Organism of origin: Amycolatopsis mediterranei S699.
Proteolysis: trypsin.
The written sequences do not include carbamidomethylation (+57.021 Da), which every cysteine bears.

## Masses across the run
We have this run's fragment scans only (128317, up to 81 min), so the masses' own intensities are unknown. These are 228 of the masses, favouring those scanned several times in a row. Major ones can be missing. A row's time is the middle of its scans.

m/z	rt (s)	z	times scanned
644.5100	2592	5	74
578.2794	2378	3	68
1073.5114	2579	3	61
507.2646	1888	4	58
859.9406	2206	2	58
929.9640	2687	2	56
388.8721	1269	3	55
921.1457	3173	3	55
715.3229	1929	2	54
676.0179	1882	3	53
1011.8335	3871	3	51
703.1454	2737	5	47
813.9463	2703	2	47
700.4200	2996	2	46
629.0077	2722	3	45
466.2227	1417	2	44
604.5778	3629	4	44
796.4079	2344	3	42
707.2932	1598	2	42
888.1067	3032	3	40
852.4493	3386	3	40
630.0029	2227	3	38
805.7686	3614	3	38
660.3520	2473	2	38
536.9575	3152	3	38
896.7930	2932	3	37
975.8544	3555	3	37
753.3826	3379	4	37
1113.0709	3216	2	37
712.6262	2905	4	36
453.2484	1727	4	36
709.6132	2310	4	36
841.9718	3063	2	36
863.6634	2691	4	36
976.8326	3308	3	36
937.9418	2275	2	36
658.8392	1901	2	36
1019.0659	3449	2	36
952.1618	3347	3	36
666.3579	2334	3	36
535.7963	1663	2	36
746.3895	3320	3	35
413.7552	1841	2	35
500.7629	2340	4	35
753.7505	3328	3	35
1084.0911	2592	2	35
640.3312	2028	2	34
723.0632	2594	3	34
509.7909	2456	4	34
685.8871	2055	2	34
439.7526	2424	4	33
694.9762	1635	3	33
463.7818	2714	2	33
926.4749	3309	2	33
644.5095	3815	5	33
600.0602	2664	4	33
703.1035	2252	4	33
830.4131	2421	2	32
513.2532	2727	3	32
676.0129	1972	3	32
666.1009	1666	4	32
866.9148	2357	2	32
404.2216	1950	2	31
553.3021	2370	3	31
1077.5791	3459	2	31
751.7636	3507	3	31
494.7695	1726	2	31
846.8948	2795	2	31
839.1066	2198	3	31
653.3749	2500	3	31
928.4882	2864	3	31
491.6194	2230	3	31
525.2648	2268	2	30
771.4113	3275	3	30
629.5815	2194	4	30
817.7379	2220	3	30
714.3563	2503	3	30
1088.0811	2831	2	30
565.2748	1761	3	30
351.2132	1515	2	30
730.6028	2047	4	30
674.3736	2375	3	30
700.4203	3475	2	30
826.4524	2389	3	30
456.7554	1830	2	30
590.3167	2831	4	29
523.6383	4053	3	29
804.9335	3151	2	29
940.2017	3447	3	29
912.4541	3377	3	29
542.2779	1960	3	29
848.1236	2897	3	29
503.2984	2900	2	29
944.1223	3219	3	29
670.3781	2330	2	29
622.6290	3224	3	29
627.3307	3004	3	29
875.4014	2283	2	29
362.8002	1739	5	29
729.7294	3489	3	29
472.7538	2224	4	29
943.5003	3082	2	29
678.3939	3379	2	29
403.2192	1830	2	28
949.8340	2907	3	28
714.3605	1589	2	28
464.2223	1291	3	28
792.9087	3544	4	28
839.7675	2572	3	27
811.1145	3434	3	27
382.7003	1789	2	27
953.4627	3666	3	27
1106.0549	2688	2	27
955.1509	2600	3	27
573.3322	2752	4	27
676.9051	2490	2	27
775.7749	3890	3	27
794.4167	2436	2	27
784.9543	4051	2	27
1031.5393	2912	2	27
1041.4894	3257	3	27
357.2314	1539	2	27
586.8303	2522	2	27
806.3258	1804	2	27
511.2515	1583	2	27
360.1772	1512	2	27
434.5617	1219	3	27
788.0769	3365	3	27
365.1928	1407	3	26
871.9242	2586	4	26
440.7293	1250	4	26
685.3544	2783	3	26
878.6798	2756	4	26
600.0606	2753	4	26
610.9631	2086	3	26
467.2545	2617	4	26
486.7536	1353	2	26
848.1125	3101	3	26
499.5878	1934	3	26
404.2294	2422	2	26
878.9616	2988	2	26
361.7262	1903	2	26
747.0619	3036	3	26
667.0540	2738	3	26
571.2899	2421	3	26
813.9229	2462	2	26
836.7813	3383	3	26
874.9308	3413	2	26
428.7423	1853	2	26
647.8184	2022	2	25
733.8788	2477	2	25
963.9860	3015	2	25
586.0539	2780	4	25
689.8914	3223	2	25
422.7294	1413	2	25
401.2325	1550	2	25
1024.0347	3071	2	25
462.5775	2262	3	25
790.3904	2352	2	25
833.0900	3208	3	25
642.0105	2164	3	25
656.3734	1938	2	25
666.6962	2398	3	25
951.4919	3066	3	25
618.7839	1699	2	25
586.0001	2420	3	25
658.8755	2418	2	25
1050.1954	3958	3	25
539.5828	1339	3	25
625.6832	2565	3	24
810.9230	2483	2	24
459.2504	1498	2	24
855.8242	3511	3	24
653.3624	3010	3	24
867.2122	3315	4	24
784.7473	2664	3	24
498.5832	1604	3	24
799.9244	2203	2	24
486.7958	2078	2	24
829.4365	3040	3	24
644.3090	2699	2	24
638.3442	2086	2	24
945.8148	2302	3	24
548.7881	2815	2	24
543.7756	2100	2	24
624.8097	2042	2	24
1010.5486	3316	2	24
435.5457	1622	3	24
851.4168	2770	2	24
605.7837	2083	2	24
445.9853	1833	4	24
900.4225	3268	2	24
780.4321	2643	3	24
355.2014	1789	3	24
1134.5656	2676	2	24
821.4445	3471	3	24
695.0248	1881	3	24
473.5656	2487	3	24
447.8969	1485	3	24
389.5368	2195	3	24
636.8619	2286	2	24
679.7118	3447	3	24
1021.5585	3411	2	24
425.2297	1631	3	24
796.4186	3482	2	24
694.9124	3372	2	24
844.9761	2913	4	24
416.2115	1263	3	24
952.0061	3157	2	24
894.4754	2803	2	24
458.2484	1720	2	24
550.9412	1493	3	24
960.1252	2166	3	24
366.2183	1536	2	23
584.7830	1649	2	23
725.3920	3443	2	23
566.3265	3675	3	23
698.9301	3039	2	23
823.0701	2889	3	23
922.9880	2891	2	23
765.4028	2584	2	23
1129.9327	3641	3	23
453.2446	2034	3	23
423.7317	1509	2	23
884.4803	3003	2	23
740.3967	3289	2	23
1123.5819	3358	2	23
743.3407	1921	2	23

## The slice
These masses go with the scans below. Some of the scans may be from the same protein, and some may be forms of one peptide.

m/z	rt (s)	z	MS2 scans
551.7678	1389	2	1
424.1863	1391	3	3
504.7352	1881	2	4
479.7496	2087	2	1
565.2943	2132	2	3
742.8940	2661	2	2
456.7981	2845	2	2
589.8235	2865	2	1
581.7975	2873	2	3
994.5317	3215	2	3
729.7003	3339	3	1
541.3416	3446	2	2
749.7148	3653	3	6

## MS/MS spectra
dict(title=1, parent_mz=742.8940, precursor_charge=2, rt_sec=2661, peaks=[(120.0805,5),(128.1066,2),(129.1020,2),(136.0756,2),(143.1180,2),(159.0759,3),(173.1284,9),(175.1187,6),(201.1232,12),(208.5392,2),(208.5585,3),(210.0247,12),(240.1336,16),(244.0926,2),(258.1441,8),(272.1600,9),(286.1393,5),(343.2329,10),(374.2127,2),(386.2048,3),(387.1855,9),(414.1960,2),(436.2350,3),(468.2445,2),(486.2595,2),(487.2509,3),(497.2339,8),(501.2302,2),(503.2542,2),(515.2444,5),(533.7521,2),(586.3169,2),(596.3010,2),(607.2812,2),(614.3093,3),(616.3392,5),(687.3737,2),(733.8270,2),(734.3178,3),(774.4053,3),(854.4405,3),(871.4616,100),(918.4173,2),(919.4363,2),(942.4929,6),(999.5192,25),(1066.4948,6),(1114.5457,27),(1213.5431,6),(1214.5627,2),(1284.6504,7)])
Possible identities: {"VTGLDGAPSALEQAR": 0.90}
From: Transferase (RAM_12705, A0A9R0NUU3)
Annotation: y(1) = 175.1187 | y(3) = 374.2127 | y(4) = 503.2542 | y(5) = 616.3392 | y(6) = 687.3737 | y(7) = 774.4053 | y(8) = 871.4616 | y(8)(2+) = 436.2350 | y(9) = 942.4929 | y(10) = 999.5192 | y(11) = 1114.5457 | y(13) = 1284.6504 | b(2) = 201.1232 | b(3) = 258.1441 | b(5) = 486.2595 | b(7) = 614.3093 | y(8)-NH3 = 854.4405 | b(3)-H2O = 240.1336 | b(5)-H2O = 468.2445 | b(7)-H2O = 596.3010 | a(2) = 173.1284 | a(7) = 586.3169 | internal TG = 159.0759 | internal DGA = 244.0926 | internal TGL = 272.1600 | internal GLD = 286.1393 | internal TGLD = 387.1855

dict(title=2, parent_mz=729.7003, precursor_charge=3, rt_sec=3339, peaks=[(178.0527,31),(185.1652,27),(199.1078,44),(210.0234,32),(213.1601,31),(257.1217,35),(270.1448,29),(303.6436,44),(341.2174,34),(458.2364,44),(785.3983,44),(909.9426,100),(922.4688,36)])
Possible identities: {"TPAGGALNFTATYHDIVPGER": 0.60}
From: Activator of HSP90 ATPase (RAM_23885, A0A9R0NYZ1), if the peptide is right
Annotation: y(4) = 458.2364 | y(8) = 922.4688 | b(2) = 199.1078 | b(3) = 270.1448

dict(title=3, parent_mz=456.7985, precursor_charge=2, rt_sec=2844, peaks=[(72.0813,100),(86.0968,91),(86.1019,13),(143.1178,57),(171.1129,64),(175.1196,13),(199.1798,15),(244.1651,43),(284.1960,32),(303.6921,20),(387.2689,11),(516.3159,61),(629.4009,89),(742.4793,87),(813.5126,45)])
Possible identities: {"VALLELVR": 0.99}
From: Creatinine amidohydrolase (RAM_35740, A0A9R0P3Q2)
Annotation: y(1) = 175.1196 | y(3) = 387.2689 | y(4) = 516.3159 | y(5) = 629.4009 | y(6) = 742.4793 | y(7) = 813.5126 | b(2) = 171.1129 | b(3) = 284.1960 | a(2) = 143.1178 | imm V = 72.0813 | imm L/I = 86.0968

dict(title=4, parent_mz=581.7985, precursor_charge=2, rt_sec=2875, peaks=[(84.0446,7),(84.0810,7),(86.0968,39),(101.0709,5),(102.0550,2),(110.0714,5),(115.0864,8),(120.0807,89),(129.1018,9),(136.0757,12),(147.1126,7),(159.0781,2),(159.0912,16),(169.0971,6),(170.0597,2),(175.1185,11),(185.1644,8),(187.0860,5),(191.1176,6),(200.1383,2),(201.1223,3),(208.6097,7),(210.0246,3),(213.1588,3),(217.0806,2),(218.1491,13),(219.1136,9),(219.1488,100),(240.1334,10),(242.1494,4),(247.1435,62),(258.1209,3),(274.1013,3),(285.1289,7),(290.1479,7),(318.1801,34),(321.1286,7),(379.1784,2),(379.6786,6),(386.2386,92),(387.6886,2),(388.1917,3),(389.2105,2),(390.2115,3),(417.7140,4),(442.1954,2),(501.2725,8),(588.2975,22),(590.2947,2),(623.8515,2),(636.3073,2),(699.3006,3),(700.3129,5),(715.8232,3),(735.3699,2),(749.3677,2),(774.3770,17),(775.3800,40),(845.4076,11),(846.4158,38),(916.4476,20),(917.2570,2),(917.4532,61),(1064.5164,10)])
Possible identities: {"VFAAWSDPAAK": 0.99}
From: Activator of HSP90 ATPase (RAM_23885, A0A9R0NYZ1)
Annotation: y(1) = 147.1126 | y(2) = 218.1491 | y(4) = 386.2386 | y(6) = 588.2975 | y(7) = 774.3770 | y(7)(2+) = 387.6886 | y(8) = 845.4076 | y(9) = 916.4476 | b(2) = 247.1435 | b(3) = 318.1801 | y(1)-H2O = 129.1018 | y(2)-H2O = 200.1383 | y(2)-NH3 = 201.1223 | y(7)-NH3(2+) = 379.1784 | a(2) = 219.1488 | internal PA = 169.0971 | internal FA-CO = 191.1176 | internal FA = 219.1136 | internal PAA = 240.1334 | internal AW = 258.1209 | internal FAA = 290.1479 | imm K-NH3 = 84.0810 | imm F = 120.0807 | imm W = 159.0912

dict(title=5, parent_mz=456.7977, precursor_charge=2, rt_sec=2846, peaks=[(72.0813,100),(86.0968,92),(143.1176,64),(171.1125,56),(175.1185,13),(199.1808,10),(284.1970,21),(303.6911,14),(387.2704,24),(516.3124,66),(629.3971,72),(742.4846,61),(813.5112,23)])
Same precursor as scan 3 and at about the same time. The peaks in common include that scan's b(2), b(3), y(1), y(3), y(4), y(5), y(6) and y(7).
Possible identities: {"VALLELVR": 0.99}
From: Creatinine amidohydrolase (RAM_35740, A0A9R0P3Q2)
Annotation: y(1) = 175.1185 | y(3) = 387.2704 | y(4) = 516.3124 | y(5) = 629.3971 | y(6) = 742.4846 | y(7) = 813.5112 | b(2) = 171.1125 | b(3) = 284.1970 | a(2) = 143.1176 | imm V = 72.0813 | imm L/I = 86.0968

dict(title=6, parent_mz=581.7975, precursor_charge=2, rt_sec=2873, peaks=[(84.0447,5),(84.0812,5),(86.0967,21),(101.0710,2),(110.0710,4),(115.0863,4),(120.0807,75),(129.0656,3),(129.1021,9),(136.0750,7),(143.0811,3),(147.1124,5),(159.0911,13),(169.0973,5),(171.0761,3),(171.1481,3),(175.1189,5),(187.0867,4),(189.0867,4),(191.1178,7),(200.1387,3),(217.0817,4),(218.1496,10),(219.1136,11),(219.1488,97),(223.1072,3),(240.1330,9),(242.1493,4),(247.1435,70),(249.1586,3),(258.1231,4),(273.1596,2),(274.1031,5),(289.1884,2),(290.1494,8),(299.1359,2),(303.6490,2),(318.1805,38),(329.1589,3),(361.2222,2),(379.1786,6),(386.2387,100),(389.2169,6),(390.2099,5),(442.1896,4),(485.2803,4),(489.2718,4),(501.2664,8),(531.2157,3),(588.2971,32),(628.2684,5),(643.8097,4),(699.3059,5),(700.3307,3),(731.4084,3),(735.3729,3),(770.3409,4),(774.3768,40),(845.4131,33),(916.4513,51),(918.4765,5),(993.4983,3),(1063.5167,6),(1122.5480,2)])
Same precursor as scan 4 and at about the same time. The peaks in common include scan 4's b(3), y(1), y(2), y(4), y(6), y(7), y(8) and y(9).
Possible identities: {"VFAAWSDPAAK": 0.99}
From: Activator of HSP90 ATPase (RAM_23885, A0A9R0NYZ1)
Annotation: y(1) = 147.1124 | y(2) = 218.1496 | y(3) = 289.1884 | y(4) = 386.2387 | y(5) = 501.2664 | y(6) = 588.2971 | y(7) = 774.3768 | y(8) = 845.4131 | y(9) = 916.4513 | y(10) = 1063.5167 | b(2) = 247.1435 | b(3) = 318.1805 | b(4) = 389.2169 | y(1)-H2O = 129.1021 | y(2)-H2O = 200.1387 | y(7)-NH3(2+) = 379.1786 | a(2) = 219.1488 | a(4) = 361.2222 | internal AA-CO = 115.0863 | internal AA = 143.0811 | internal PA = 169.0973 | internal FA-CO = 191.1178 | internal FA = 219.1136 | internal PAA = 240.1330 | internal AW = 258.1231 | internal FAA = 290.1494 | internal AAW = 329.1589 | imm K-NH3 = 84.0812 | imm F = 120.0807 | imm W = 159.0911

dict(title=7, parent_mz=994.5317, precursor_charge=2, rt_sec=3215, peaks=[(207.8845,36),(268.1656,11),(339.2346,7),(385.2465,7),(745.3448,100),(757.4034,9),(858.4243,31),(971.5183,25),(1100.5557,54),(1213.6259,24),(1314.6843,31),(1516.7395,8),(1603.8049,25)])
Possible identities: {"LATVSTTTIELIPEGEGTR": 0.90}
From: Activator of HSP90 ATPase (RAM_23885, A0A9R0NYZ1)
Annotation: y(7) = 745.3448 | y(8) = 858.4243 | y(9) = 971.5183 | y(10) = 1100.5557 | y(11) = 1213.6259 | y(12) = 1314.6843 | y(15) = 1603.8049 | b(4) = 385.2465 | b(3)-H2O = 268.1656 | b(8)-H2O = 757.4034

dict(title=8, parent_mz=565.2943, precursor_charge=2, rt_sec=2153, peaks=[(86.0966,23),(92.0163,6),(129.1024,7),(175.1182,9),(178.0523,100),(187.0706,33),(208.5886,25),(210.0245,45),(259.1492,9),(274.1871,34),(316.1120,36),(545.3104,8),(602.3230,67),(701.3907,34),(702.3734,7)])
Possible identities: {"ADELVGGVDVR": 0.99}
From: Signal sensor protein (RAM_02995, A0A9R0NR71)
Annotation: y(1) = 175.1182 | y(2) = 274.1871 | y(6) = 602.3230 | y(7) = 701.3907 | b(2) = 187.0706 | b(3) = 316.1120 | imm L/I = 86.0966

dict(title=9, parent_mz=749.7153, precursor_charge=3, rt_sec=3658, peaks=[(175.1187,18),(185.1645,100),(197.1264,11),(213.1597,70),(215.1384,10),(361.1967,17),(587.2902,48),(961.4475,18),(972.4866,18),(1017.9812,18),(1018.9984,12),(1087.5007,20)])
Possible identities: {"LVLTEQDTFLDGAEKPEWR": 0.90}
From: Activator of HSP90 ATPase (RAM_23885, A0A9R0NYZ1)
Annotation: y(1) = 175.1187 | y(2) = 361.1967 | y(4) = 587.2902 | y(8) = 972.4866 | y(9) = 1087.5007 | y(16)(2+) = 961.4475 | y(17)(2+) = 1017.9812 | b(2) = 213.1597 | a(2) = 185.1645 | internal LT-H2O = 197.1264 | internal LT = 215.1384

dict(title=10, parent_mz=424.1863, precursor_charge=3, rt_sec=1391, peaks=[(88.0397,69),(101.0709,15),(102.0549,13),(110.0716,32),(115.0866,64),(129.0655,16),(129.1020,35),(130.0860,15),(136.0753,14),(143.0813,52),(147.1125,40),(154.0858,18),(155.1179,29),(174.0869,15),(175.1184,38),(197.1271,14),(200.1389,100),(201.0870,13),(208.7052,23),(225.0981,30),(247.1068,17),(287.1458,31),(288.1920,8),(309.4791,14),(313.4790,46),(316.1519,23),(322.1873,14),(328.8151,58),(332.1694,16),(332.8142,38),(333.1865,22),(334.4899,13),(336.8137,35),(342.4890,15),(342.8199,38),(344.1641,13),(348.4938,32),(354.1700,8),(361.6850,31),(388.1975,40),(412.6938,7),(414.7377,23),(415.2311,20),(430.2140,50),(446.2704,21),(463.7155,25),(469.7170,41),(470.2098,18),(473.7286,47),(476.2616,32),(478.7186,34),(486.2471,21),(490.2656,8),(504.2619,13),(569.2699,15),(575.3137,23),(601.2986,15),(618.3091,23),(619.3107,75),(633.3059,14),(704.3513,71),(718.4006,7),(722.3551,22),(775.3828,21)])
Possible identities: no peptide assigned

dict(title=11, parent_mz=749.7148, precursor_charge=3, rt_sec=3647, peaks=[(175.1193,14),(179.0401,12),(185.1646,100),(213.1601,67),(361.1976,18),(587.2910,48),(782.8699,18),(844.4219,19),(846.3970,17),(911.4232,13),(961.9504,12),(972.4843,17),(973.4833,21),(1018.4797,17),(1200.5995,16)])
The same precursor as scan 9 and at about the same time. Recurring here: that scan's b(2), y(1), y(2), y(4) and y(8).
Possible identities: {"LVLTEQDTFLDGAEKPEWR": 0.90}
From: Activator of HSP90 ATPase (RAM_23885, A0A9R0NYZ1)
Annotation: y(1) = 175.1193 | y(2) = 361.1976 | y(4) = 587.2910 | y(6) = 844.4219 | y(8) = 972.4843 | y(10) = 1200.5995 | y(14)(2+) = 846.3970 | b(2) = 213.1601 | a(2) = 185.1646 | y(8)+i = 973.4833

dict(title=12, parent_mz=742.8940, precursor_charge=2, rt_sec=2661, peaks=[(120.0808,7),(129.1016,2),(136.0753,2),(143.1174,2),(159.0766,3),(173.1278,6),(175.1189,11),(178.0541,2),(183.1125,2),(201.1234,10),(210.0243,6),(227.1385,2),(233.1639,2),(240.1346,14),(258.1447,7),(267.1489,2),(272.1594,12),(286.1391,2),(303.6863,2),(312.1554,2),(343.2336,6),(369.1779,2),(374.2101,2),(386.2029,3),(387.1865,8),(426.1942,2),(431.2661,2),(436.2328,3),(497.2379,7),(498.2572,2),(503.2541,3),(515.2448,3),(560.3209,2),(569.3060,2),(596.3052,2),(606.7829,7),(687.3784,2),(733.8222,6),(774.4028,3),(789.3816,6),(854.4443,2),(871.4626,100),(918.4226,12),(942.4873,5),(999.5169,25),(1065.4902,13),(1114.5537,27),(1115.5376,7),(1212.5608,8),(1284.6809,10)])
Same precursor as scan 1 and at about the same time. Shared peaks include that scan's y(4), y(6), y(7), y(8), y(8)(2+), y(9), y(10) and y(11).
Possible identities: {"VTGLDGAPSALEQAR": 0.90}
From: Transferase (RAM_12705, A0A9R0NUU3)
Annotation: y(1) = 175.1189 | y(3) = 374.2101 | y(4) = 503.2541 | y(6) = 687.3784 | y(7) = 774.4028 | y(8) = 871.4626 | y(8)(2+) = 436.2328 | y(9) = 942.4873 | y(10) = 999.5169 | y(11) = 1114.5537 | b(2) = 201.1234 | b(3) = 258.1447 | y(8)-NH3 = 854.4443 | b(2)-H2O = 183.1125 | b(3)-H2O = 240.1346 | b(7)-H2O = 596.3052 | a(2) = 173.1278 | internal TG = 159.0766 | internal TGL = 272.1594 | internal GLD = 286.1391 | internal TGLD = 387.1865 | internal PSALE = 498.2572

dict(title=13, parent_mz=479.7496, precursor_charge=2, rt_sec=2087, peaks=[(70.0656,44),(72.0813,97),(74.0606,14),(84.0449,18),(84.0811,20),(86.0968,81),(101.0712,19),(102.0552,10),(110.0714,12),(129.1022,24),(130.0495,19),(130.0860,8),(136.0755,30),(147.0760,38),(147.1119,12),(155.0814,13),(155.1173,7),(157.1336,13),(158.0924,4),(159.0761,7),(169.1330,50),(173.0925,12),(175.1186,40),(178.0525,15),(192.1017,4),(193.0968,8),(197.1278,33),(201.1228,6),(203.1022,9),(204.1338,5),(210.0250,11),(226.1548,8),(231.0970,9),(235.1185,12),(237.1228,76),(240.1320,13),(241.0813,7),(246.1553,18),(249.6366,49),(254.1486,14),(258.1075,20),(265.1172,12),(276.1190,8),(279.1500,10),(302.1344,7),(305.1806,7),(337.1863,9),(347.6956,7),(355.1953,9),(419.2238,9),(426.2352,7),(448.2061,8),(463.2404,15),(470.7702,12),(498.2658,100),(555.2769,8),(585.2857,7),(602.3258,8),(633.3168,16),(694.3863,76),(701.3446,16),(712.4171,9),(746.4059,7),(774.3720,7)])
Possible identities: none found

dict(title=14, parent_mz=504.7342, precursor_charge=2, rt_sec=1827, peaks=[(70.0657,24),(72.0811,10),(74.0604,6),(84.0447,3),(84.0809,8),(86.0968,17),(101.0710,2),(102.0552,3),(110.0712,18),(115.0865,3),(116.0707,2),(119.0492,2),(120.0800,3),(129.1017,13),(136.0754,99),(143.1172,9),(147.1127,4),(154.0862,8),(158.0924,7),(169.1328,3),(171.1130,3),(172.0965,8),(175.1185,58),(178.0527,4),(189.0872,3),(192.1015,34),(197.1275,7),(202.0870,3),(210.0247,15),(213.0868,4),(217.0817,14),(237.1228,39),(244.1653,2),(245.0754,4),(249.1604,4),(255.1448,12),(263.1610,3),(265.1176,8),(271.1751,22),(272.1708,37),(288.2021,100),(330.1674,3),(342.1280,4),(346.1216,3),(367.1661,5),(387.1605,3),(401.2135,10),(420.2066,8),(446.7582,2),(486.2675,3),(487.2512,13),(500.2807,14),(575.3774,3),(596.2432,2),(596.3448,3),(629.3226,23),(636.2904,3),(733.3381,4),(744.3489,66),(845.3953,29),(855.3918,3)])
Possible identities: {"YTDEVEPR": 0.99}
From: Carbon-monoxide dehydrogenase small subunit (RAM_09490, A0A9R0NTM2)
Annotation: y(1) = 175.1185 | y(2) = 272.1708 | y(3) = 401.2135 | y(4) = 500.2807 | y(5) = 629.3226 | y(6) = 744.3489 | y(7) = 845.3953 | b(2) = 265.1176 | y(1)-NH3 = 158.0924 | y(2)-NH3 = 255.1448 | a(2) = 237.1228 | internal TD-CO = 189.0872 | internal TD = 217.0817 | internal DE = 245.0754 | internal TDE = 346.1216 | imm P = 70.0657 | imm V = 72.0811 | imm T = 74.0604 | imm E-H2O = 84.0447 | imm E = 102.0552 | imm Y = 136.0754

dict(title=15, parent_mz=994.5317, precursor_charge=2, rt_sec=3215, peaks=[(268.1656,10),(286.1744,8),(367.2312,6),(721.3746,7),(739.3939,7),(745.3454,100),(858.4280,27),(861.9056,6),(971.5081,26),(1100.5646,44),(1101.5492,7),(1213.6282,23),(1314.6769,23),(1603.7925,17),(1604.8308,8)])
Same precursor as scan 7 and at about the same time. The peaks in common include that scan's y(7), y(8), y(9), y(10), y(11), y(12) and y(15).
Possible identities: {"LATVSTTTIELIPEGEGTR": 0.90}
From: Activator of HSP90 ATPase (RAM_23885, A0A9R0NYZ1)
Annotation: y(7) = 745.3454 | y(8) = 858.4280 | y(9) = 971.5081 | y(10) = 1100.5646 | y(11) = 1213.6282 | y(12) = 1314.6769 | y(15) = 1603.7925 | b(3) = 286.1744 | b(3)-H2O = 268.1656 | b(4)-H2O = 367.2312

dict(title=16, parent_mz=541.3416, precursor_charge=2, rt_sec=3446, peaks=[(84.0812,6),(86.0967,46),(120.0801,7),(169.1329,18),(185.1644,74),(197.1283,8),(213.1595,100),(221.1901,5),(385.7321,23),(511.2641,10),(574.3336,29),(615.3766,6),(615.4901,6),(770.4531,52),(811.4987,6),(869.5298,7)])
Possible identities: {"VLVPVWQLK": 0.90}
From: Transferase (RAM_12705, A0A9R0NUU3)
Annotation: y(4) = 574.3336 | y(6) = 770.4531 | y(6)(2+) = 385.7321 | y(7) = 869.5298 | b(2) = 213.1595 | a(2) = 185.1644 | internal VP-CO = 169.1329 | internal VP = 197.1283 | internal PVWQ = 511.2641 | imm K-NH3 = 84.0812 | imm L/I = 86.0967

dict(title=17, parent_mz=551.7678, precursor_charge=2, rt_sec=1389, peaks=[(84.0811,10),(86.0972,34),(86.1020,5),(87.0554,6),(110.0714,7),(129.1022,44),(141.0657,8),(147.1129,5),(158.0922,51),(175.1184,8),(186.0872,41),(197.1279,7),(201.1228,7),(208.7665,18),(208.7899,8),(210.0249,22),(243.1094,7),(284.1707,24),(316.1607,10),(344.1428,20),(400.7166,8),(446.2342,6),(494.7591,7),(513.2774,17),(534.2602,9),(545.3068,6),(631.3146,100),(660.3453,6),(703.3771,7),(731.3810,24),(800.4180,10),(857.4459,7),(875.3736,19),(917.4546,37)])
Possible identities: {"NAGEAFTQHK": 0.99}
From: UvrABC system protein C (uvrC, A0A9R0NV92)
Annotation: y(1) = 147.1129 | y(2) = 284.1707 | y(4) = 513.2774 | y(5) = 660.3453 | y(6) = 731.3810 | y(8) = 917.4546 | b(2) = 186.0872 | b(3) = 243.1094 | y(1)-H2O = 129.1022 | a(1) = 87.0554 | a(2) = 158.0922 | imm K-NH3 = 84.0811 | imm H = 110.0714

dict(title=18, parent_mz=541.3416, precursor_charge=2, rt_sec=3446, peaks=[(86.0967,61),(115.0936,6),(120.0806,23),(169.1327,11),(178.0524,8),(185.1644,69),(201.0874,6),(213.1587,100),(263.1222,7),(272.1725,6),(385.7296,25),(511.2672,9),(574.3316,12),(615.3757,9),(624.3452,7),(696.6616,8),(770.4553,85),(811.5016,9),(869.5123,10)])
The same precursor as scan 16 and at about the same time. The peaks in common include that scan's b(2), y(4), y(6), y(6)(2+) and y(7).
Possible identities: {"VLVPVWQLK": 0.90}
From: Transferase (RAM_12705, A0A9R0NUU3)
Annotation: y(4) = 574.3316 | y(6) = 770.4553 | y(6)(2+) = 385.7296 | y(7) = 869.5123 | b(2) = 213.1587 | a(2) = 185.1644 | internal PVWQ = 511.2672 | internal PVWQL = 624.3452 | imm L/I = 86.0967

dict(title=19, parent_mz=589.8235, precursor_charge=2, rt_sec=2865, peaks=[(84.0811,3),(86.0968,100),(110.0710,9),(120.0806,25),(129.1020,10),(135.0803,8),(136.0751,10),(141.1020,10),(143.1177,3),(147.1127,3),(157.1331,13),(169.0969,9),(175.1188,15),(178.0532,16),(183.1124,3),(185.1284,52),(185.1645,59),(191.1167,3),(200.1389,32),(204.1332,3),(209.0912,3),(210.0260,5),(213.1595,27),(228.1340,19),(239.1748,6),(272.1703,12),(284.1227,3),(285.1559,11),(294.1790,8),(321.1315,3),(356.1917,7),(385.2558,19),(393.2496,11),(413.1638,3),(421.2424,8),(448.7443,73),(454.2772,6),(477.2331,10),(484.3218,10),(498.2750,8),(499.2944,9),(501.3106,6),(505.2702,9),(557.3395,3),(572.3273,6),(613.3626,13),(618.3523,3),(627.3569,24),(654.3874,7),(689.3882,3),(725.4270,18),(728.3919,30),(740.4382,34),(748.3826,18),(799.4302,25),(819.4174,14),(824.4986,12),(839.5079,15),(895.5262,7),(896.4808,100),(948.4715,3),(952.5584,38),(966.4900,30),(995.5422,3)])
Possible identities: {"IVFAGTLTGDGK": 0.99}
From: Activator of HSP90 ATPase (RAM_23885, A0A9R0NYZ1)
Annotation: y(1) = 147.1127 | y(2) = 204.1332 | y(5) = 477.2331 | y(8) = 748.3826 | y(9) = 819.4174 | y(10) = 966.4900 | b(2) = 213.1595 | y(1)-H2O = 129.1020 | y(10)-H2O = 948.4715 | a(2) = 185.1645 | imm K-NH3 = 84.0811 | imm L/I = 86.0968 | imm F = 120.0806
Probable co-eluting peptide: LAVPADEVPLR, charge 2, m/z 590.34; its peaks: y(1) = 175.1188 | b(2) = 185.1284 | y(3) = 385.2558 | y(4) = 484.3218 | y(5) = 613.3626 | y(6) = 728.3919 | y(7) = 799.4302 | y(8) = 896.4808

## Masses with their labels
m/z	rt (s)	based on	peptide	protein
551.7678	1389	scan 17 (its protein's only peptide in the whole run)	NAGEAFTQHK	uvrC (rests on one peptide)
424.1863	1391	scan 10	unassigned	-
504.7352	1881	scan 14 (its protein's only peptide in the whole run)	YTDEVEPR	Carbon-monoxide dehydrogenase small subunit (A0A9R0NTM2) (rests on one peptide)
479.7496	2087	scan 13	unassigned	-
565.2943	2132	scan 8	ADELVGGVDVR	Signal sensor protein (A0A9R0NR71)
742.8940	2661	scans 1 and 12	VTGLDGAPSALEQAR	Transferase (A0A9R0NUU3)
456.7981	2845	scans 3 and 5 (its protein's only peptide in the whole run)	VALLELVR	Creatinine amidohydrolase (A0A9R0P3Q2) (rests on one peptide)
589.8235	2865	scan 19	IVFAGTLTGDGK	Activator of HSP90 ATPase (A0A9R0NYZ1)
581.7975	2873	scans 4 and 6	VFAAWSDPAAK	Activator of HSP90 ATPase (A0A9R0NYZ1)
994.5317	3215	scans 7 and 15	LATVSTTTIELIPEGEGTR	Activator of HSP90 ATPase (A0A9R0NYZ1)
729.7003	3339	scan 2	TPAGGALNFTATYHDIVPGER (uncertain)	Activator of HSP90 ATPase (A0A9R0NYZ1), if the peptide is right
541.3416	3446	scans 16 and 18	VLVPVWQLK	Transferase (A0A9R0NUU3)
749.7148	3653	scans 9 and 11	LVLTEQDTFLDGAEKPEWR	Activator of HSP90 ATPase (A0A9R0NYZ1)

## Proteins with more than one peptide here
- Scans 1, 12, 16 and 18: 2 peptides of Transferase (RAM_12705, A0A9R0NUU3). These scans cover residues 67-81 and 219-227 of its 231 residues.
- Scans 4, 6, 7, 9, 11, 15 and 19: 4 peptides of Activator of HSP90 ATPase (RAM_23885, A0A9R0NYZ1). These scans cover residues 21-31 and 78-127 of its 144 residues. Scan 2 may belong here too.